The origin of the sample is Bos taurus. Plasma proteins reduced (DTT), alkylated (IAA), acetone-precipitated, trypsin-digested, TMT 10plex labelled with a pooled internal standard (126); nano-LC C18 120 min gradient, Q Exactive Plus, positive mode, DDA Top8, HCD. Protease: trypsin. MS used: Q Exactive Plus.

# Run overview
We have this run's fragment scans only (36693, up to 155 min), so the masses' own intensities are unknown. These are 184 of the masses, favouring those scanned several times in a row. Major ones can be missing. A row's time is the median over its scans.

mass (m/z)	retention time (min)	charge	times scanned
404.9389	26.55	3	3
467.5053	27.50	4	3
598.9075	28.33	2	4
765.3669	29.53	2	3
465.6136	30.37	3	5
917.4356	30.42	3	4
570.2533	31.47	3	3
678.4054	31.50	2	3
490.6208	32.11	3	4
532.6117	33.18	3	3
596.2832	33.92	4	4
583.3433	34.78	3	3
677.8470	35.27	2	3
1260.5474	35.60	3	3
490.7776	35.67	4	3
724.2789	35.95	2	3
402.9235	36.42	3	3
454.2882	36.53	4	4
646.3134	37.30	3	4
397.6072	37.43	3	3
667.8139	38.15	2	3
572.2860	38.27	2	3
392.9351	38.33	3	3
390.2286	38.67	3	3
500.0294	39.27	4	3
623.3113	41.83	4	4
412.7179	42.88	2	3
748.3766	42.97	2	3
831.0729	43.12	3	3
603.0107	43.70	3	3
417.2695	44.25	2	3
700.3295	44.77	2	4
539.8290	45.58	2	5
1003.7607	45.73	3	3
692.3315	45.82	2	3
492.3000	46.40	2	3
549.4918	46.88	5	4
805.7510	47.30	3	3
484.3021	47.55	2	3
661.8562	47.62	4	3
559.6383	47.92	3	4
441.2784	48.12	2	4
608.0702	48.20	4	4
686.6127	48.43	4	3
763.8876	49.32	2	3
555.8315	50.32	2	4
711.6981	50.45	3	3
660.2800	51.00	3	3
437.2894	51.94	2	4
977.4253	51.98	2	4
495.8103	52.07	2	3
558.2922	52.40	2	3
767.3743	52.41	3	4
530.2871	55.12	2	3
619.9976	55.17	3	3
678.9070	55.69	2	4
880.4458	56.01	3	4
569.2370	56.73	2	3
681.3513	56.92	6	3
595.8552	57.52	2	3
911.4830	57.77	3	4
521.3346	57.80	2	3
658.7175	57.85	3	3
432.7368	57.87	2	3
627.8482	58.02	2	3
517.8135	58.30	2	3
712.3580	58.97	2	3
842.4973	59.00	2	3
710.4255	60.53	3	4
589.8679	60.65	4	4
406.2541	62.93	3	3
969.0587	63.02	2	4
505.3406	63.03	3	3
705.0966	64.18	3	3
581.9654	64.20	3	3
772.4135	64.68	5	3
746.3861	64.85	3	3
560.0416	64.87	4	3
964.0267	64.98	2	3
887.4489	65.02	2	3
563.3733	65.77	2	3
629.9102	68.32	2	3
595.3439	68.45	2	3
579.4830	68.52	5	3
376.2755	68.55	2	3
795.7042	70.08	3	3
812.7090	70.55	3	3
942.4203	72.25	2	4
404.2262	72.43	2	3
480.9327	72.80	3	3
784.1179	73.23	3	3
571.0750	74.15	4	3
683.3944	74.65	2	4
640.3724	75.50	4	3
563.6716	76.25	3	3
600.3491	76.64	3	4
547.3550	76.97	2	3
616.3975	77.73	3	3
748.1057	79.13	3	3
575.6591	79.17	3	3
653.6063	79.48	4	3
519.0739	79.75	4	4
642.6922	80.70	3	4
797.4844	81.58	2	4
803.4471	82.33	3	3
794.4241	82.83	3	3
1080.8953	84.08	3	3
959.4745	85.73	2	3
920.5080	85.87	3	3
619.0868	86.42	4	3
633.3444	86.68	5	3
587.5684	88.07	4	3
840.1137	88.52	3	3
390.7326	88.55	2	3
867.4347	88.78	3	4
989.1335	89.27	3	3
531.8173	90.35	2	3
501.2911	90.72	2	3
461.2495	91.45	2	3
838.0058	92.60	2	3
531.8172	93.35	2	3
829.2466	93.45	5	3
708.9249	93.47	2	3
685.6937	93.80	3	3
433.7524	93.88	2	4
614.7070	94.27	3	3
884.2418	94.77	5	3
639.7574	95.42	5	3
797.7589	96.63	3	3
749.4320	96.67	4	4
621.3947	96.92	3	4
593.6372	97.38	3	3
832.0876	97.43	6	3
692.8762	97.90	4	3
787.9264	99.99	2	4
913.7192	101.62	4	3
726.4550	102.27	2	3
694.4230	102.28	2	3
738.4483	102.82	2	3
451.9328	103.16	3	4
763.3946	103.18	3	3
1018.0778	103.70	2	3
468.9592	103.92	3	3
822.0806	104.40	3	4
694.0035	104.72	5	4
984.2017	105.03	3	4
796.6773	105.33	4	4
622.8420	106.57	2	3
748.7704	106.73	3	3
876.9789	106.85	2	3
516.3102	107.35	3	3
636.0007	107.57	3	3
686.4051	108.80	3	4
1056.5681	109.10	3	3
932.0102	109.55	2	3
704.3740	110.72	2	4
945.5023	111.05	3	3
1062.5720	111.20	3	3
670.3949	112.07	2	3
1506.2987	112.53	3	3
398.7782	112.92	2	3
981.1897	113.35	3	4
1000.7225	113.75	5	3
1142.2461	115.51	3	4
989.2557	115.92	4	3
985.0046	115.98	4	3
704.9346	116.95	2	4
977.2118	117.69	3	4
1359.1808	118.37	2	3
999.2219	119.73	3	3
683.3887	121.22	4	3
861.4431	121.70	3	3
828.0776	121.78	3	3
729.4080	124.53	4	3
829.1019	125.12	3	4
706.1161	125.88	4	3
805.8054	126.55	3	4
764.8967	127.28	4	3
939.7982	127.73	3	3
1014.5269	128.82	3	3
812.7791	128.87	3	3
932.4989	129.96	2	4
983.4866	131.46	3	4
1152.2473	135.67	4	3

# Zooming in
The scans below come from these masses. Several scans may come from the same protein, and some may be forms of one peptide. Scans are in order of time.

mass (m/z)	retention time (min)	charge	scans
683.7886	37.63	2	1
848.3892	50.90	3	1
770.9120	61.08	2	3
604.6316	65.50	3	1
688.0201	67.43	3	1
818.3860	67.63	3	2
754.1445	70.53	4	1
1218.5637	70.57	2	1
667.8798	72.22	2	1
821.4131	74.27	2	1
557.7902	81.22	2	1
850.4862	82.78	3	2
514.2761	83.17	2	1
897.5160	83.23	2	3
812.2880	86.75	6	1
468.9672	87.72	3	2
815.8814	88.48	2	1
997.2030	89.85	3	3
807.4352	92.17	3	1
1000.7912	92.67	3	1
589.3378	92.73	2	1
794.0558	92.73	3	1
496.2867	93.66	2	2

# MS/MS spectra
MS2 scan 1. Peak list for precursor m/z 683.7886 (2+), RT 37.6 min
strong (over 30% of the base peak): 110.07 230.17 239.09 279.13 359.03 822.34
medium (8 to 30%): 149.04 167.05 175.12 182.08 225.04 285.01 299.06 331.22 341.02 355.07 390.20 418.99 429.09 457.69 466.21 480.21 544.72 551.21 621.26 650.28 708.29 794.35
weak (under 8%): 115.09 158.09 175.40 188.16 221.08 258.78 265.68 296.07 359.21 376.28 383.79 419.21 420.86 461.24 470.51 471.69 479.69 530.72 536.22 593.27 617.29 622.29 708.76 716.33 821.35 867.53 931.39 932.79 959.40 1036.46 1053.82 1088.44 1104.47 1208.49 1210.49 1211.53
What each peak is:
- 182.08: y1 +Y
- 279.13: y2 +P
- 390.20: b1 +[TMT6plex]-C[Carbamidomethyl]
- 461.24: b2 +A
- 621.26: b3 +C[Carbamidomethyl]
- 708.29: b4 +S
- 822.34: b5 +N
- 959.40: b6 +H
- 480.21: b6++
- 1088.44: b7 +E
- 544.72: b7++
- 471.69: b6-NH3++
- 536.22: b7-NH3++
- 593.27: a3
- 794.35: a5
- 110.07: imm. H
- 230.17: whole tag
Potential peptides:
- [TMT6plex]-C[Carbamidomethyl]AC[Carbamidomethyl]SNHEPY (99%)
Source protein: Serotransferrin (TF, Q29443)

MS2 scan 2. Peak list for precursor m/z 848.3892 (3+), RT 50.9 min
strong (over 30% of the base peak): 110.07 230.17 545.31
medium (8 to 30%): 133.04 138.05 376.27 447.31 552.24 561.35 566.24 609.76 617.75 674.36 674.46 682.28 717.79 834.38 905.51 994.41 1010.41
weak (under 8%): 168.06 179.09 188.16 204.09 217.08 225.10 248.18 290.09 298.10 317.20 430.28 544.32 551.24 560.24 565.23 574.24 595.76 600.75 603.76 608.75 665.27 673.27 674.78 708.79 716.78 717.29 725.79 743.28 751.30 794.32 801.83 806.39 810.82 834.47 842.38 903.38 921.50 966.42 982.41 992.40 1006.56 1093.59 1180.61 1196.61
What each peak is:
- 376.27: y1 +K[TMT6plex]
- 447.31: y2 +A
- 561.35: y3 +N
- 834.47: y5 +C[Carbamidomethyl]L
- 905.51: y6 +A
- 1006.56: y7 +T
- 1093.59: y8 +S
- 1180.61: y9 +S
- 317.20: b1 +[TMT6plex]-S
- 430.28: b2 +L
- 545.31: b3 +D
- 674.36: b4 +E
- 834.38: b5 +C[Carbamidomethyl]
- 994.41: b6 +C[Carbamidomethyl]
- 574.24: b7++ +H[Oxidation]
- 617.75: b8++ +S
- 682.28: b9++ +E
- 725.79: b10++ +S
- 544.32: y3-NH3
- 565.23: b7-H2O++
- 608.75: b8-H2O++
- 673.27: b9-H2O++
- 716.78: b10-H2O++
- 810.82: b12-H2O++
- 806.39: a5
- 966.42: a6
- 842.38: prec-H2O+++
- 217.08: internal SE
- 110.07: imm. H
- 133.04: imm. C(cam)
- 230.17: whole tag
Potential peptides:
- [TMT6plex]-SLDEC[Carbamidomethyl]C[Carbamidomethyl]H[Oxidation]SESSTAC[Carbamidomethyl]LNAK[TMT6plex] (70%)
Source protein: Vitamin D-binding protein (GC, Q3MHN5), if the peptide is right

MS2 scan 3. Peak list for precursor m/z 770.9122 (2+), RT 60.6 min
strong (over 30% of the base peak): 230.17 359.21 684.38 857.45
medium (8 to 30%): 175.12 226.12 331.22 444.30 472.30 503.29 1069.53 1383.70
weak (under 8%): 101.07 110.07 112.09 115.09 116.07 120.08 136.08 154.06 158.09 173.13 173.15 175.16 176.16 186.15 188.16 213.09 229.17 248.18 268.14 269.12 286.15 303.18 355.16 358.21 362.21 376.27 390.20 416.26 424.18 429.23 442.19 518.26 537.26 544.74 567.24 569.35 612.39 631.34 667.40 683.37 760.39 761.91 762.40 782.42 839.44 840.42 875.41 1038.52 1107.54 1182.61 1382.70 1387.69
What each peak is:
- 175.12: y1 +R
- 303.18: y2 +Q
- 416.26: y3 +I
- 503.29: y4 +S
- 857.45: y7 +PQE
- 429.23: y7++
- 1069.53: y9 +PD
- 1182.61: y10 +L
- 359.21: b1 +[TMT6plex]-E
- 472.30: b2 +L
- 569.35: b3 +P
- 684.38: b4 +D
- 1038.52: b7 +PQE
- 158.09: y1-NH3
- 286.15: y2-NH3
- 839.44: y7-H2O
- 840.42: y7-NH3
- 1107.54: b8-H2O
- 331.22: a1
- 444.30: a2
- 761.91: prec-H2O++
- 762.40: prec-NH3++
- 213.09: internal PD
- 226.12: internal PQ
- 355.16: internal PQE
- 442.19: internal PQES
- 567.24: internal PDPQE
- 101.07: imm. Q
- 112.09: imm. R-NH3
- 230.17: whole tag
Potential peptides:
- [TMT6plex]-ELPDPQESIQR (99%)
Source protein: Serotransferrin (TF, Q29443)

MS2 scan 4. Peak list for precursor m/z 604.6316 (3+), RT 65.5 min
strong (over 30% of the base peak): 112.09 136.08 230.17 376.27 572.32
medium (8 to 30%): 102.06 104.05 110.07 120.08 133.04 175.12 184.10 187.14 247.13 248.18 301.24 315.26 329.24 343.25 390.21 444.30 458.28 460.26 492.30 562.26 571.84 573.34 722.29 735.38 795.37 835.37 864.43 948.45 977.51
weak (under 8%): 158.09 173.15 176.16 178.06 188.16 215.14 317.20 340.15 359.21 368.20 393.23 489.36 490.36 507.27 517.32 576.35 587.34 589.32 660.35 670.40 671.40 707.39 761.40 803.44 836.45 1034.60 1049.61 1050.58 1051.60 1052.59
What each peak is:
- 175.12: y1 +R
- 390.21: y3 +NT
- 562.26: y5 +GD
- 722.29: y6 +C[Carbamidomethyl]
- 835.37: y7 +L
- 948.45: y8 +L
- 458.28: b1 +[TMT6plex]-K[Succinyl]
- 572.32: b2 +N
- 735.38: b3 +Y
- 368.20: b3++
- 864.43: b4 +E
- 977.51: b5 +L
- 158.09: y1-NH3
- 707.39: a3
- 102.06: imm. E
- 112.09: imm. R-NH3
- 133.04: imm. C(cam)
- 136.08: imm. Y
- 230.17: whole tag
Potential peptides:
- [TMT6plex]-K[Succinyl]NYELLC[Carbamidomethyl]GDNTR (90%)
Source protein: Serotransferrin (TF, Q29443)

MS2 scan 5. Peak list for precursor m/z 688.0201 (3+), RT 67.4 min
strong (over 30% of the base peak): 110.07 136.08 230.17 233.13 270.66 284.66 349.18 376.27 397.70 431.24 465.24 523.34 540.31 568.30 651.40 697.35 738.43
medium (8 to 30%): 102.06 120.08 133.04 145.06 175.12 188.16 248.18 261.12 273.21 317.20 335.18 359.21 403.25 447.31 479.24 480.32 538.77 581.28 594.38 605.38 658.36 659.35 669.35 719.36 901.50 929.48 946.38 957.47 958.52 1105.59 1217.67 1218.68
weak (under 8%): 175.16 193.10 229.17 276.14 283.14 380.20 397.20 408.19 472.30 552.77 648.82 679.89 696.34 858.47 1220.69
What each peak is:
- 376.27: y1 +K[TMT6plex]
- 523.34: y2 +F
- 594.38: y3 +A
- 651.40: y4 +G
- 738.43: y5 +S
- 901.50: y6 +Y
- 958.52: y7 +G
- 1105.59: y8 +F
- 317.20: b1 +[TMT6plex]-S
- 431.24: b2 +N
- 568.30: b3 +H
- 284.66: b3++
- 697.35: b4 +E
- 349.18: b4++
- 397.70: b5++ +P
- 957.47: b6 +Y
- 479.24: b6++
- 552.77: b7++ +F
- 581.28: b8++ +G
- 276.14: b3-NH3++
- 403.25: a2
- 540.31: a3
- 669.35: a4
- 145.06: internal SG
- 233.13: internal PY-CO
- 261.12: internal PY
- 408.19: internal PYF
- 102.06: imm. E
- 110.07: imm. H
- 120.08: imm. F
- 136.08: imm. Y
- 230.17: whole tag
Potential peptides:
- [TMT6plex]-SNHEPYFGYSGAFK[TMT6plex] (99%)
Source protein: Serotransferrin (TF, Q29443)

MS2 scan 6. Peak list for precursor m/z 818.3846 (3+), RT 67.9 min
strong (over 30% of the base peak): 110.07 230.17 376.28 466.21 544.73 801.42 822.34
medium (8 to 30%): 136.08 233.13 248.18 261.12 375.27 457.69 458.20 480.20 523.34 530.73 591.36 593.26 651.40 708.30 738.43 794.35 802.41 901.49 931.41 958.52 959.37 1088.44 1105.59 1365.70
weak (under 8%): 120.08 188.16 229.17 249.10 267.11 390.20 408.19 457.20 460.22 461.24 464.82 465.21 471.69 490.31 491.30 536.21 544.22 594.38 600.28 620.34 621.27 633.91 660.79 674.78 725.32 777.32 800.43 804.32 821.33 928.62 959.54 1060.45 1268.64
Compared with scan 5, the neutral mass is about 391.09 Da heavier. Shared peaks include that scan's y1, y2, y3, y4, y5, y6, y7 and y8. Moved by the same mass, divided by the ion's charge: scan 5's b1 to 708.30 (b4 here), b2 to 822.34 (b5 here), b3++ to 480.20 (b6++ here), b4 to 1088.44 (b7 here), b4++ to 544.73 (b7++ here).
What each peak is:
- 376.28: y1 +K[TMT6plex]
- 523.34: y2 +F
- 594.38: y3 +A
- 651.40: y4 +G
- 738.43: y5 +S
- 901.49: y6 +Y
- 958.52: y7 +G
- 1105.59: y8 +F
- 1268.64: y9 +Y
- 1365.70: y10 +P
- 390.20: b1 +[TMT6plex]-C[Carbamidomethyl]
- 461.24: b2 +A
- 621.27: b3 +C[Carbamidomethyl]
- 708.30: b4 +S
- 822.34: b5 +N
- 480.20: b6++ +H
- 1088.44: b7 +E
- 544.73: b7++
- 593.26: b8++ +P
- 674.78: b9++ +Y
- 804.32: b5-H2O
- 471.69: b6-NH3++
- 536.21: b7-NH3++
- 794.35: a5
- 1060.45: a7
- 233.13: internal PY-CO
- 249.10: internal HE-H2O
- 261.12: internal PY
- 267.11: internal HE
- 408.19: internal PYF
- 465.21: internal PYFG
- 110.07: imm. H
- 120.08: imm. F
- 136.08: imm. Y
- 230.17: whole tag
Potential peptides:
- [TMT6plex]-C[Carbamidomethyl]AC[Carbamidomethyl]SNHEPYFGYSGAFK[TMT6plex] (99%)
Source protein: Serotransferrin (TF, Q29443)

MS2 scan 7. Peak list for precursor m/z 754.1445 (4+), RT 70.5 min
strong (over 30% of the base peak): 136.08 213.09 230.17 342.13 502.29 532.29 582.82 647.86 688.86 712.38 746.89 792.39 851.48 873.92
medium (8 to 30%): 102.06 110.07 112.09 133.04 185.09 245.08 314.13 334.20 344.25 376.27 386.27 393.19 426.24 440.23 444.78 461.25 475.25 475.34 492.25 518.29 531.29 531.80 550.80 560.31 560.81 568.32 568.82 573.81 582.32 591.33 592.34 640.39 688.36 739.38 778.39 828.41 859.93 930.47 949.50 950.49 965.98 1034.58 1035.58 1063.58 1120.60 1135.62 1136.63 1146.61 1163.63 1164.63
What each peak is:
- 444.78: b4++
- 502.29: b5++ +N[Deamidated]
- 647.86: b7++ +YQ
- 712.38: b8++ +E
- 792.39: b9++ +C[Carbamidomethyl]
- 873.92: b10++ +Y
- 930.47: b11++ +L
- 965.98: b12++ +A
- 393.19: internal PSHA
- 492.25: internal PSHAV
- 591.33: internal PSHAVV
- 102.06: imm. E
- 110.07: imm. H
- 112.09: imm. R-NH3
- 133.04: imm. C(cam)
- 136.08: imm. Y
- 230.17: whole tag
Potential peptides:
- [TMT6plex]-K[TMT6plex]SVDN[Deamidated]YQEC[Carbamidomethyl]YLAM[Oxidation]VPSHAVVAR isolated at M+1 (20%)
- [TMT6plex]-K[TMT6plex]SVDDYQEC[Carbamidomethyl]YLAM[Oxidation]VPSHAVVAR isolated at M+1 (15%)
Source protein: a variant or close relative of Serotransferrin (TF, Q29443), if the peptide is right

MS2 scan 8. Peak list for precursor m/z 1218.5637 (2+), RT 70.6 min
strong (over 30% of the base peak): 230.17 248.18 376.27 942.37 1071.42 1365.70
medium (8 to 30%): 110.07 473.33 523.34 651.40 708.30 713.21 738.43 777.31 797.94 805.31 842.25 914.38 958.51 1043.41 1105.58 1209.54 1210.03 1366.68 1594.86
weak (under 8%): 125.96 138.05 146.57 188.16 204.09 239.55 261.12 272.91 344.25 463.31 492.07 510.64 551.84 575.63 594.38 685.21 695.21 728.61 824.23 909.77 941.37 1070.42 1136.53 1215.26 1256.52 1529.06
Relative to scan 6, the neutral mass is about 17.02 Da lighter. Shared peaks include scan 6's y1, y2, y3, y4, y5, y7, y8 and y10. Moved by the same mass: that scan's b5 to 805.31, b7 to 1071.42.
What each peak is:
- 376.27: y1 +K[TMT6plex]
- 523.34: y2 +F
- 594.38: y3 +A
- 651.40: y4 +G
- 738.43: y5 +S
- 958.51: y7 +GY
- 1105.58: y8 +F
- 1365.70: y10 +PY
- 708.30: b4
- 805.31: b5 +N[Ammonia-loss]
- 942.37: b6 +H
- 1071.42: b7 +E
- 914.38: a6
- 1043.41: a7
- 1209.54: prec-H2O++
- 1210.03: prec-NH3++
- 261.12: internal PY
- 110.07: imm. H
- 230.17: whole tag
Potential peptides:
- [TMT6plex]-C[Carbamidomethyl]AC[Carbamidomethyl]SN[Ammonia-loss]HEPYFGYSGAFK[TMT6plex] (75%)
Source protein: Serotransferrin (TF, Q29443), if the peptide is right

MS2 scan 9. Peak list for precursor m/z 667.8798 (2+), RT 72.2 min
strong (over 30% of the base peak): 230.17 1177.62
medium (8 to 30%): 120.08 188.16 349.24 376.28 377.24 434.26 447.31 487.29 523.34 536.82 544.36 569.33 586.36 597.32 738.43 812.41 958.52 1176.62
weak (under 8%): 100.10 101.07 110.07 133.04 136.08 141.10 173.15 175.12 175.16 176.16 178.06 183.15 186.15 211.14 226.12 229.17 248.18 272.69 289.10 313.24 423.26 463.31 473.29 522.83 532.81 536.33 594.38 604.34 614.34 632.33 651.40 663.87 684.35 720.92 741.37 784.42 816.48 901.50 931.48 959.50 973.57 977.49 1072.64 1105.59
Relative to scan 5, this peptide measures about 727.29 Da lighter. The peaks in common include that scan's y1, y2, y3, y4, y5, y6 and y7.
What each peak is:
- 376.28: y1 +K[TMT6plex]
- 523.34: y2 +F
- 594.38: y3 +A
- 651.40: y4 +G
- 738.43: y5 +S
- 901.50: y6 +Y
- 958.52: y7 +G
- 377.24: b1 +[TMT6plex]-F
- 434.26: b2 +G
- 597.32: b3 +Y
- 684.35: b4 +S
- 741.37: b5 +G
- 812.41: b6 +A
- 349.24: a1
- 569.33: a3
- 784.42: a6
- 120.08: imm. F
- 136.08: imm. Y
- 230.17: whole tag
Potential peptides:
- [TMT6plex]-FGYSGAFK[TMT6plex] (99%)
Source protein: Serotransferrin (TF, Q29443) (or a close relative)

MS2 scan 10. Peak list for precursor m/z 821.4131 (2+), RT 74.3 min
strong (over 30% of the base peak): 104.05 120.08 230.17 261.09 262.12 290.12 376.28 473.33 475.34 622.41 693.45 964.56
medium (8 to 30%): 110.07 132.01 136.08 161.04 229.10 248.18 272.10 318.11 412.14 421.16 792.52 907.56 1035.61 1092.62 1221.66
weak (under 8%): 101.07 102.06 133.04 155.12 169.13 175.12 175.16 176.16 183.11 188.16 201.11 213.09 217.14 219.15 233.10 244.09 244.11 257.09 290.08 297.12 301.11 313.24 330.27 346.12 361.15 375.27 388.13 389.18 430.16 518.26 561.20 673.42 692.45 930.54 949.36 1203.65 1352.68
What each peak is:
- 376.28: y1 +K[TMT6plex]
- 475.34: y2 +V
- 622.41: y3 +F
- 693.45: y4 +A
- 792.52: y5 +V
- 964.56: y7 +GD
- 1035.61: y8 +A
- 1092.62: y9 +G
- 1221.66: y10 +E
- 421.16: b3 +C[Carbamidomethyl]LM[Oxidation]
- 1203.65: y10-H2O
- 133.04: a1
- 244.09: internal AGD
- 301.11: internal GAGD
- 102.06: imm. E
- 104.05: imm. M
- 120.08: imm. F
- 230.17: whole tag
Potential peptides:
- C[Carbamidomethyl]LM[Oxidation]EGAGDVAFVK[TMT6plex] (99%)
Source protein: Serotransferrin (TF, Q29443)

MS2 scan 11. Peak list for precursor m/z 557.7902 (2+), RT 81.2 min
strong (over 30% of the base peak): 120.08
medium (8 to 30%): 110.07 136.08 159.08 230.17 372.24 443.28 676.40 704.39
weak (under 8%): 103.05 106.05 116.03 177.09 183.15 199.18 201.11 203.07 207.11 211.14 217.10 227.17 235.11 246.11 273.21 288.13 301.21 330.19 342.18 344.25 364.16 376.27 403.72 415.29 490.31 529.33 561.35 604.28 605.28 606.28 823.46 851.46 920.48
What each peak is:
- 106.05: y1 +S
- 177.09: y2 +A
- 301.21: b1 +[TMT6plex]-A
- 372.24: b2 +A
- 443.28: b3 +A
- 704.39: b5 +NF
- 851.46: b6 +F
- 159.08: y2-H2O
- 246.11: y3-H2O
- 920.48: b7-H2O
- 273.21: a1
- 344.25: a2
- 415.29: a3
- 676.40: a5
- 823.46: a6
- 207.11: internal FS-CO
- 217.10: internal FS-H2O
- 235.11: internal FS
- 120.08: imm. F
- 230.17: whole tag
Potential peptides:
- [TMT6plex]-AAANFFSAS (99%)
Source protein: Serotransferrin (TF, Q29443)

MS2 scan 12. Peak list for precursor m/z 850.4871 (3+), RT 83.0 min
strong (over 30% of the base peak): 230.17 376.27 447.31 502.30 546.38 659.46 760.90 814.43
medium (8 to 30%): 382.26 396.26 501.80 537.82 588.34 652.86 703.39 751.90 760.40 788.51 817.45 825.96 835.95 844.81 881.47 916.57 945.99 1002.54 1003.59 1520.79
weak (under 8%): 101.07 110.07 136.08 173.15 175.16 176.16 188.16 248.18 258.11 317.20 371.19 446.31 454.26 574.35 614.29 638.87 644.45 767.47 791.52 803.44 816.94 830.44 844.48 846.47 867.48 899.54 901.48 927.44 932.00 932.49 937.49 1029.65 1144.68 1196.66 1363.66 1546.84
What each peak is:
- 376.27: y1 +K[TMT6plex]
- 447.31: y2 +A
- 546.38: y3 +V
- 659.46: y4 +L
- 788.51: y5 +E
- 916.57: y6 +Q
- 1029.65: y7 +L
- 1144.68: y8 +D
- 1546.84: y12
- 644.45: b2 +[TMT6plex]-GK[TMT6plex]
- 791.52: b3 +F
- 396.26: b3++
- 1003.59: b5 +PD
- 502.30: b5++
- 537.82: b6++ +A
- 588.34: b7++ +T
- 652.86: b8++ +E
- 703.39: b9++ +T
- 1520.79: b10 +D
- 760.90: b10++
- 817.45: b11++ +L
- 881.47: b12++ +Q
- 945.99: b13++ +E
- 1002.54: b14++ +L
- 899.54: y6-NH3
- 751.90: b10-H2O++
- 937.49: b13-NH3++
- 844.48: prec-H2O+++
- 844.81: prec-NH3+++
- 258.11: internal QE
- 371.19: internal LQE
- 101.07: imm. Q
- 230.17: whole tag
Potential peptides:
- [TMT6plex]-GK[TMT6plex]FPDATETDLQELVAK[TMT6plex] (99%)
Source protein: Vitamin D-binding protein (GC, Q3MHN5)

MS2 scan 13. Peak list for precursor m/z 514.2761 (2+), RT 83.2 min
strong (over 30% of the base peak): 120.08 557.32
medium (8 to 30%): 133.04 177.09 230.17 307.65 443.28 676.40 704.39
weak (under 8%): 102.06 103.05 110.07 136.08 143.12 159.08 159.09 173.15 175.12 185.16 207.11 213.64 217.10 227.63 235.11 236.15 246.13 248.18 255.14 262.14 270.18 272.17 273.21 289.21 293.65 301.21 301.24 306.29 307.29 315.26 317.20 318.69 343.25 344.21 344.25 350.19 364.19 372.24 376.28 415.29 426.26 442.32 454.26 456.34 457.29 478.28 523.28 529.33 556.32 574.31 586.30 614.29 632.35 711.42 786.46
Against scan 11, the neutral mass is about 87.03 Da lighter. Recurring here: that scan's b1, b2, b3 and b5.
What each peak is:
- 177.09: y2 +SA
- 301.21: b1 +[TMT6plex]-A
- 372.24: b2 +A
- 443.28: b3 +A
- 557.32: b4 +N
- 704.39: b5 +F
- 159.08: y2-H2O
- 273.21: a1
- 344.25: a2
- 415.29: a3
- 529.33: a4
- 676.40: a5
- 207.11: internal FS-CO
- 217.10: internal FS-H2O
- 235.11: internal FS
- 120.08: imm. F
- 230.17: whole tag
Potential peptides:
- [TMT6plex]-AAANFFSA (98%)
Source protein: Serotransferrin (TF, Q29443)

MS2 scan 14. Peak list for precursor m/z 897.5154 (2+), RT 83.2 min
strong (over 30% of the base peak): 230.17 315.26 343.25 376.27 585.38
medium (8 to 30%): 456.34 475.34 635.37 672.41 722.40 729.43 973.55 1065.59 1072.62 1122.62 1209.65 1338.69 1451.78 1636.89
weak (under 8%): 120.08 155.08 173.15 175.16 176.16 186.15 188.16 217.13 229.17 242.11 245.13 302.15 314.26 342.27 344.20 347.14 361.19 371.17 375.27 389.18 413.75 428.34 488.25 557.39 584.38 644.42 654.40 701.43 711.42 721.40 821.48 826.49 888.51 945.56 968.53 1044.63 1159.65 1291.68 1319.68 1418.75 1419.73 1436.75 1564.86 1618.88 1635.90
What each peak is:
- 376.27: y1 +K[TMT6plex]
- 475.34: y2 +V
- 635.37: y3 +C[Carbamidomethyl]
- 722.40: y4 +S
- 821.48: y5 +V
- 1065.59: y7 +PF
- 1122.62: y8 +G
- 1209.65: y9 +S
- 1338.69: y10 +E
- 1451.78: y11 +L
- 343.25: b1 +[TMT6plex]-I
- 456.34: b2 +L
- 585.38: b3 +E
- 672.41: b4 +S
- 729.43: b5 +G
- 826.49: b6 +P
- 973.55: b7 +F
- 1072.62: b8 +V
- 1159.65: b9 +S
- 1319.68: b10 +C[Carbamidomethyl]
- 1418.75: b11 +V
- 654.40: b4-H2O
- 711.42: b5-H2O
- 315.26: a1
- 428.34: a2
- 557.39: a3
- 644.42: a4
- 701.43: a5
- 945.56: a7
- 1044.63: a8
- 1291.68: a10
- 888.51: prec-H2O++
- 155.08: internal GP
- 217.13: internal PF-CO
- 242.11: internal SGP
- 245.13: internal PF
- 302.15: internal GPF
- 344.20: internal PFV
- 347.14: internal VSC[Carbamidomethyl]
- 389.18: internal SGPF
- 120.08: imm. F
- 230.17: whole tag
Potential peptides:
- [TMT6plex]-ILESGPFVSC[Carbamidomethyl]VK[TMT6plex] (99%)
Source protein: Serotransferrin (TF, Q29443)

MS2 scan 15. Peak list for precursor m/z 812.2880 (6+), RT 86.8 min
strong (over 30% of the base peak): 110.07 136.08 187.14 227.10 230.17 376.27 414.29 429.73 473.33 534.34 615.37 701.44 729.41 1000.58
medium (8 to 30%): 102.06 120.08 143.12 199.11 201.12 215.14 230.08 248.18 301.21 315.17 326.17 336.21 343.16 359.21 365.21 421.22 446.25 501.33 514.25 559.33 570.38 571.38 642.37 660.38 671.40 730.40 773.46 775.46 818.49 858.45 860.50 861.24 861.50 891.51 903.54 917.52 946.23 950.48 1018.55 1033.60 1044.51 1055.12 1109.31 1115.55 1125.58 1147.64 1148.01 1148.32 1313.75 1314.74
What each peak is:
- 376.27: y1 +K[TMT6plex]
- 534.34: y3 +GT
- 671.40: y4 +H
- 336.21: y4++
- 818.49: y5 +F
- 1018.55: y7 +AE
- 1313.75: y10 +PVV
- 1055.12: y15++
- 946.23: y20+++
- 1000.58: y21+++ +Y
- 1033.60: y22+++ +V
- 1109.31: y25+++ +GGL
- 1147.64: y26+++ +D
- 301.21: b1 +[TMT6plex]-A
- 414.29: b2 +I
- 501.33: b3 +S
- 615.37: b4 +N
- 729.41: b5 +N
- 858.45: b6 +E
- 1044.51: b8 +AD
- 1115.55: b9 +A
- 473.33: a3
- 187.14: internal TL-CO
- 201.12: internal IS
- 215.14: internal TL
- 230.08: internal DGG
- 315.17: internal ISN
- 343.16: internal LDGG
- 102.06: imm. E
- 110.07: imm. H
- 120.08: imm. F
- 136.08: imm. Y
- 230.17: whole tag
Potential peptides:
- [TMT6plex]-AISNNEADAVTLDGGLVYEAGLK[TMT6plex]PNNLK[TMT6plex]PVVAEFHGTK[TMT6plex] (99%)
Source protein: Serotransferrin (TF, Q29443)

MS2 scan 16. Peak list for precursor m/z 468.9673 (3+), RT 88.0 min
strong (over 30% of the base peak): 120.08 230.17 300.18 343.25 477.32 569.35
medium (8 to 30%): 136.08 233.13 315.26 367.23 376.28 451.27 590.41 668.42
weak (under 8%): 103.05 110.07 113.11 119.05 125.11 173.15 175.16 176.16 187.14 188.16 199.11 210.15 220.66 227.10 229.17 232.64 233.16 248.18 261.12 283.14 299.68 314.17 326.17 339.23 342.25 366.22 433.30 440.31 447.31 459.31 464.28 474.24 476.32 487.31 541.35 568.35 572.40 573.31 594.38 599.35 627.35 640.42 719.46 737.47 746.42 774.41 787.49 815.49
What each peak is:
- 376.28: y1 +K[TMT6plex]
- 477.32: y2 +T
- 590.41: y3 +L
- 737.47: y4 +F
- 343.25: b1 +[TMT6plex]-I
- 440.31: b2 +P
- 569.35: b3 +E
- 668.42: b4 +V
- 815.49: b5 +F
- 459.31: y2-H2O
- 572.40: y3-H2O
- 719.46: y4-H2O
- 315.26: a1
- 541.35: a3
- 640.42: a4
- 787.49: a5
- 199.11: internal PE-CO
- 227.10: internal PE
- 326.17: internal PEV
- 120.08: imm. F
- 230.17: whole tag
Potential peptides:
- [TMT6plex]-IPEVFLTK[TMT6plex] (99%)
Source protein: Vitamin D-binding protein (GC, Q3MHN5)

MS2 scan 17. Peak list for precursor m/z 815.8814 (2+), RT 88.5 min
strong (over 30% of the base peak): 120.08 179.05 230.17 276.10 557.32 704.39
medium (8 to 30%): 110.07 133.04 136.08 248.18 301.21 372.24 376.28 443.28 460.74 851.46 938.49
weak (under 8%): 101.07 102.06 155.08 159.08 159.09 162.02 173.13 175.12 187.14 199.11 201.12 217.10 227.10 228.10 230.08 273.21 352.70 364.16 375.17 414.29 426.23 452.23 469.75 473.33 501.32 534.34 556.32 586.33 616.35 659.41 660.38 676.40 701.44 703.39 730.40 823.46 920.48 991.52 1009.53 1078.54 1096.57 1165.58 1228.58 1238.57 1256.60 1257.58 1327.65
Against scan 11, the neutral mass is about 516.18 Da heavier. Recurring here: that scan's b1, b2, b3, b5 and b6.
What each peak is:
- 179.05: y1 +C[Carbamidomethyl]
- 276.10: y2 +P
- 375.17: y3 +V
- 301.21: b1 +[TMT6plex]-A
- 372.24: b2 +A
- 443.28: b3 +A
- 557.32: b4 +N
- 704.39: b5 +F
- 851.46: b6 +F
- 938.49: b7 +S
- 1009.53: b8 +A
- 1096.57: b9 +S
- 1256.60: b10 +C[Carbamidomethyl]
- 920.48: b7-H2O
- 991.52: b8-H2O
- 273.21: a1
- 676.40: a5
- 823.46: a6
- 159.08: internal SA
- 120.08: imm. F
- 133.04: imm. C(cam)
- 230.17: whole tag
Potential peptides:
- [TMT6plex]-AAANFFSASC[Carbamidomethyl]VPC[Carbamidomethyl] (99%)
Source protein: Serotransferrin (TF, Q29443)

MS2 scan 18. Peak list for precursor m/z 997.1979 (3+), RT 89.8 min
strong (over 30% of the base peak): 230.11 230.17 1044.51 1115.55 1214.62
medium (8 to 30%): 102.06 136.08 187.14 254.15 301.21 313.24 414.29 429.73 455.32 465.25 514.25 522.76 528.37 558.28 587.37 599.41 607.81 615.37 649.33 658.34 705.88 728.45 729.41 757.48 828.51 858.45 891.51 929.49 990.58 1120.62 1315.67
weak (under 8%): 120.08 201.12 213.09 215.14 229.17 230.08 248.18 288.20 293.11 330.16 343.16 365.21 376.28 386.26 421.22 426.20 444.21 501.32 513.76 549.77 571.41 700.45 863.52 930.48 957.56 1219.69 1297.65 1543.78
Relative to scan 15, this peptide measures about 1879.11 Da lighter. Shared peaks include scan 15's b1, b2, b3, b4, b5, b6, b8 and b9.
What each peak is:
- 230.11: y2 +PN
- 587.37: y3 +K[TMT6plex]
- 700.45: y4 +L
- 757.48: y5 +G
- 828.51: y6 +A
- 957.56: y7 +E
- 1120.62: y8 +Y
- 1219.69: y9 +V
- 301.21: b1 +[TMT6plex]-A
- 414.29: b2 +I
- 501.32: b3 +S
- 615.37: b4 +N
- 729.41: b5 +N
- 858.45: b6 +E
- 929.49: b7 +A
- 1044.51: b8 +D
- 1115.55: b9 +A
- 1214.62: b10 +V
- 1315.67: b11 +T
- 1543.78: b13 +LD
- 213.09: y2-NH3
- 1297.65: b11-H2O
- 187.14: internal TL-CO
- 201.12: internal IS
- 215.14: internal TL
- 293.11: internal YE
- 330.16: internal TLD
- 343.16: internal LDGG
- 455.32: internal K[TMT6plex]P
- 528.37: internal GLK[TMT6plex]
- 599.41: internal AGLK[TMT6plex]
- 102.06: imm. E
- 136.08: imm. Y
- 230.17: whole tag
Potential peptides:
- [TMT6plex]-AISNNEADAVTLDGGLVYEAGLK[TMT6plex]PN (99%)
Source protein: Serotransferrin (TF, Q29443)

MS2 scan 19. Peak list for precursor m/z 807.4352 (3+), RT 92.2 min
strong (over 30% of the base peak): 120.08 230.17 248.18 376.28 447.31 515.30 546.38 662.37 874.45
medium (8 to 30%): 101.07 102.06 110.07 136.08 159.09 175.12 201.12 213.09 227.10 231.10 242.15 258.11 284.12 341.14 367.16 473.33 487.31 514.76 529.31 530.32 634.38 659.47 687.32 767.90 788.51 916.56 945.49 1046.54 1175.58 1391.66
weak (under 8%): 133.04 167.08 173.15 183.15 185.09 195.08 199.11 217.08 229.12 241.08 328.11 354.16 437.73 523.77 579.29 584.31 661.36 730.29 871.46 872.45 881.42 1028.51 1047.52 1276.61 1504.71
Compared with scan 12, the neutral mass is about 129.16 Da lighter. Shared peaks include scan 12's y1, y2, y3, y4, y5 and y6. Shifted by that mass, divided by the ion's charge: that scan's b2 to 515.30, b3 to 662.37, b5 to 874.45, b5++ to 437.73, b7++ to 523.77.
What each peak is:
- 376.28: y1 +K[TMT6plex]
- 447.31: y2 +A
- 546.38: y3 +V
- 659.47: y4 +L
- 788.51: y5 +E
- 916.56: y6 +Q
- 515.30: b2 +[TMT6plex]-GK[Succinyl]
- 662.37: b3 +F
- 874.45: b5 +PD
- 437.73: b5++
- 945.49: b6 +A
- 1046.54: b7 +T
- 523.77: b7++
- 1175.58: b8 +E
- 1276.61: b9 +T
- 1391.66: b10 +D
- 1504.71: b11 +L
- 881.42: b13++ +QE
- 871.46: y14-NH3++
- 1028.51: b7-H2O
- 514.76: b7-H2O++
- 579.29: b8-H2O++
- 687.32: b10-H2O++
- 487.31: a2
- 634.38: a3
- 185.09: internal PD-CO
- 201.12: internal DL-CO
- 213.09: internal PD
- 217.08: internal TD
- 229.12: internal DL
- 231.10: internal TE
- 242.15: internal LQ
- 258.11: internal QE
- 284.12: internal PDA
- 101.07: imm. Q
- 102.06: imm. E
- 120.08: imm. F
- 230.17: whole tag
Potential peptides:
- [TMT6plex]-GK[Succinyl]FPDATETDLQELVAK[TMT6plex] (90%)
Source protein: Vitamin D-binding protein (GC, Q3MHN5)

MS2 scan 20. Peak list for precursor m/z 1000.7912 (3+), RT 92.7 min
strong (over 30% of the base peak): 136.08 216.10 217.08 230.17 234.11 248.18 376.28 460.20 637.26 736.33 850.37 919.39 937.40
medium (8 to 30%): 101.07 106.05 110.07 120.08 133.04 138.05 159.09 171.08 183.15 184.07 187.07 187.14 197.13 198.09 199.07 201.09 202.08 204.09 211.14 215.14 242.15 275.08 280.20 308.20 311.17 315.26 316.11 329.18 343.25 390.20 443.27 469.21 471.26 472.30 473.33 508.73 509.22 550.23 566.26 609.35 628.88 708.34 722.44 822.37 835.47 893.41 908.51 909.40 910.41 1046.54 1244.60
What each peak is:
- 106.05: y1 +S
- 234.11: y2 +Q
- 390.20: b1 +[TMT6plex]-C[Carbamidomethyl]
- 550.23: b2 +C[Carbamidomethyl]
- 637.26: b3 +S
- 736.33: b4 +V
- 850.37: b5 +N
- 937.40: b6 +S
- 1244.60: b9 +PPL
- 216.10: y2-H2O
- 217.08: y2-NH3
- 329.18: y3-H2O
- 919.39: b6-H2O
- 708.34: a4
- 822.37: a5
- 183.15: internal PL-CO
- 184.07: internal NS-H2O
- 187.07: internal DA
- 187.14: internal TL-CO
- 197.13: internal TL-H2O
- 201.09: internal AE
- 202.08: internal NS
- 211.14: internal PL
- 215.14: internal TL
- 242.15: internal LQ
- 275.08: internal C[Carbamidomethyl]N
- 308.20: internal PPL
- 316.11: internal DAE
- 471.26: internal PPLY
- 101.07: imm. Q
- 133.04: imm. C(cam)
- 136.08: imm. Y
- 230.17: whole tag
Potential peptides:
- [TMT6plex]-C[Carbamidomethyl]C[Carbamidomethyl]SVNSPPLYC[Carbamidomethyl]NSEIDAEINTLQS (90%)
Source protein: Vitamin D-binding protein (GC, Q3MHN5)

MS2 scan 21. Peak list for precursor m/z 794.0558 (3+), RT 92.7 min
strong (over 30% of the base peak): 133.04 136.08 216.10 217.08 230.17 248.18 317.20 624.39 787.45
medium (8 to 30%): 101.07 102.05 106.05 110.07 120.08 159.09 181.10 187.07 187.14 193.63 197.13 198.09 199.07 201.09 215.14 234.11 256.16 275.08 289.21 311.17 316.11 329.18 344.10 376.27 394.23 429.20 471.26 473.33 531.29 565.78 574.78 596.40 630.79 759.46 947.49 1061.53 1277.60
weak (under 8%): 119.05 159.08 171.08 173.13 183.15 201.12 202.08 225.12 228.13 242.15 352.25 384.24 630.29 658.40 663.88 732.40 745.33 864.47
Relative to scan 20, this peptide measures about 620.21 Da lighter. The peaks in common include scan 20's y1 and y2. Moved by the same mass: that scan's b6 to 317.20 (b1 here), b9 to 624.39 (b4 here).
What each peak is:
- 106.05: y1 +S
- 234.11: y2 +Q
- 317.20: b1 +[TMT6plex]-S
- 624.39: b4 +PPL
- 787.45: b5 +Y
- 947.49: b6 +C[Carbamidomethyl]
- 1061.53: b7 +N
- 1277.60: b9 +SE
- 216.10: y2-H2O
- 217.08: y2-NH3
- 329.18: y3-H2O
- 289.21: a1
- 596.40: a4
- 759.46: a5
- 159.08: internal DA-CO
- 187.07: internal DA
- 187.14: internal TL-CO
- 197.13: internal TL-H2O
- 201.09: internal AE
- 202.08: internal NS
- 215.14: internal TL
- 228.13: internal IN
- 242.15: internal LQ
- 275.08: internal C[Carbamidomethyl]N
- 316.11: internal DAE
- 429.20: internal EIDA
- 471.26: internal PPLY
- 745.33: internal PPLYC[Carbamidomethyl]N
- 101.07: imm. Q
- 102.05: imm. E
- 133.04: imm. C(cam)
- 136.08: imm. Y
- 230.17: whole tag
Potential peptides:
- [TMT6plex]-SPPLYC[Carbamidomethyl]NSEIDAEINTLQS (90%)
Source protein: Vitamin D-binding protein (GC, Q3MHN5)

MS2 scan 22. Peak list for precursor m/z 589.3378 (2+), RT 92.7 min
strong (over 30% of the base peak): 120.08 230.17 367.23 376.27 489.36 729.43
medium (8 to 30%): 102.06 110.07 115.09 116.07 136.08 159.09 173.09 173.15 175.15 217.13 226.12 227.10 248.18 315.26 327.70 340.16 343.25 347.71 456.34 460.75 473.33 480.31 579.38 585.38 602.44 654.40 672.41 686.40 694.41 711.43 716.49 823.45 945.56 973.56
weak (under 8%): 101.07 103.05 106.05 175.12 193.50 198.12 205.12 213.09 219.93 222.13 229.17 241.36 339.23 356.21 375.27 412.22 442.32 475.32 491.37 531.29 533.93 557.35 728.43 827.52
Relative to scan 14, the neutral mass is about 616.36 Da lighter. Recurring here: scan 14's b1, b2, b3, b4, b5 and b7. Shifted by that mass: scan 14's y4 to 106.05 (y1 here), y5 to 205.12 (y2 here).
What each peak is:
- 106.05: y1 +S
- 205.12: y2 +V
- 343.25: b1 +[TMT6plex]-I
- 456.34: b2 +L
- 585.38: b3 +E
- 672.41: b4 +S
- 729.43: b5 +G
- 973.56: b7 +PF
- 654.40: b4-H2O
- 711.43: b5-H2O
- 315.26: a1
- 945.56: a7
- 102.06: imm. E
- 120.08: imm. F
- 230.17: whole tag
Potential peptides:
- [TMT6plex]-ILESGPFVS (99%)
Source protein: Serotransferrin (TF, Q29443)

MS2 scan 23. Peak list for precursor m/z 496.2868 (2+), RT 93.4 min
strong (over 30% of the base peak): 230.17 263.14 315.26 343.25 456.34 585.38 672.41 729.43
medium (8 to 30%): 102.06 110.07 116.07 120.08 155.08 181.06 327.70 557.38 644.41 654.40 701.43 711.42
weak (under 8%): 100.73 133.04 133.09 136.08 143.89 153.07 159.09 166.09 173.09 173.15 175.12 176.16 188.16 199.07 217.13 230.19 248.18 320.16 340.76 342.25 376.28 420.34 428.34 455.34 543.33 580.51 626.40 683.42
Relative to scan 22, the neutral mass is about 186.10 Da lighter. Recurring here: that scan's b1, b2, b3, b4 and b5.
What each peak is:
- 166.09: y1 +F
- 263.14: y2 +P
- 320.16: y3 +G
- 343.25: b1 +[TMT6plex]-I
- 456.34: b2 +L
- 585.38: b3 +E
- 672.41: b4 +S
- 729.43: b5 +G
- 654.40: b4-H2O
- 711.42: b5-H2O
- 315.26: a1
- 428.34: a2
- 557.38: a3
- 644.41: a4
- 701.43: a5
- 155.08: internal GP
- 102.06: imm. E
- 120.08: imm. F
- 230.17: whole tag
Potential peptides:
- [TMT6plex]-ILESGPF (99%)
Source protein: Serotransferrin (TF, Q29443)

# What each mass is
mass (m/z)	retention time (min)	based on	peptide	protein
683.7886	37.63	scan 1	[TMT6plex]-C[Carbamidomethyl]AC[Carbamidomethyl]SNHEPY	TF
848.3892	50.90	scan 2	[TMT6plex]-SLDEC[Carbamidomethyl]C[Carbamidomethyl]H[Oxidation]SESSTAC[Carbamidomethyl]LNAK[TMT6plex] (uncertain)	GC, if the peptide is right
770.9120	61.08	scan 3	[TMT6plex]-ELPDPQESIQR	TF
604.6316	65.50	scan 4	[TMT6plex]-K[Succinyl]NYELLC[Carbamidomethyl]GDNTR	TF
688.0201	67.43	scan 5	[TMT6plex]-SNHEPYFGYSGAFK[TMT6plex]	TF
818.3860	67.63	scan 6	[TMT6plex]-C[Carbamidomethyl]AC[Carbamidomethyl]SNHEPYFGYSGAFK[TMT6plex]	TF
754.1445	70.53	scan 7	[TMT6plex]-K[TMT6plex]SVDN[Deamidated]YQEC[Carbamidomethyl]YLAM[Oxidation]VPSHAVVAR isolated at M+1 (only a guess)	a variant or close relative of TF, if the peptide is right
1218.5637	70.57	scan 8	[TMT6plex]-C[Carbamidomethyl]AC[Carbamidomethyl]SN[Ammonia-loss]HEPYFGYSGAFK[TMT6plex] (uncertain)	TF, if the peptide is right
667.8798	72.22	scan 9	[TMT6plex]-FGYSGAFK[TMT6plex]	TF (or a close relative)
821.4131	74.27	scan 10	C[Carbamidomethyl]LM[Oxidation]EGAGDVAFVK[TMT6plex]	TF
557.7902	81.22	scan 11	[TMT6plex]-AAANFFSAS	TF
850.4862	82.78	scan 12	[TMT6plex]-GK[TMT6plex]FPDATETDLQELVAK[TMT6plex]	GC
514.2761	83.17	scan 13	[TMT6plex]-AAANFFSA	TF
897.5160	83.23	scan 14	[TMT6plex]-ILESGPFVSC[Carbamidomethyl]VK[TMT6plex]	TF
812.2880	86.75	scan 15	[TMT6plex]-AISNNEADAVTLDGGLVYEAGLK[TMT6plex]PNNLK[TMT6plex]PVVAEFHGTK[TMT6plex]	TF
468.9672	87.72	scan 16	[TMT6plex]-IPEVFLTK[TMT6plex]	GC
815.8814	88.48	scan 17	[TMT6plex]-AAANFFSASC[Carbamidomethyl]VPC[Carbamidomethyl]	TF
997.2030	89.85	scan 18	[TMT6plex]-AISNNEADAVTLDGGLVYEAGLK[TMT6plex]PN	TF
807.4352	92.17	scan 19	[TMT6plex]-GK[Succinyl]FPDATETDLQELVAK[TMT6plex]	GC
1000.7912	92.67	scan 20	[TMT6plex]-C[Carbamidomethyl]C[Carbamidomethyl]SVNSPPLYC[Carbamidomethyl]NSEIDAEINTLQS	GC
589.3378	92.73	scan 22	[TMT6plex]-ILESGPFVS	TF
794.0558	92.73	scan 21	[TMT6plex]-SPPLYC[Carbamidomethyl]NSEIDAEINTLQS	GC
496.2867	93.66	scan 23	[TMT6plex]-ILESGPF	TF

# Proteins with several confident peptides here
- Scans 1, 3, 4, 5, 6, 9, 10, 11, 13, 14, 15, 17, 18, 22 and 23: 15 peptides of Serotransferrin (TF, Q29443). These scans cover residues 48-59, 69-106, 156-179, 200-229 and 244-255 of its 704 residues. 1 of the peptides could also come from a close relative. Scans 7 and 8 may belong here too.
- Scans 12, 16, 19, 20 and 21: 4 peptides of Vitamin D-binding protein (GC, Q3MHN5). These scans cover residues 355-362, 427-443 and 451-474 of its 474 residues. Scan 2 may belong here too.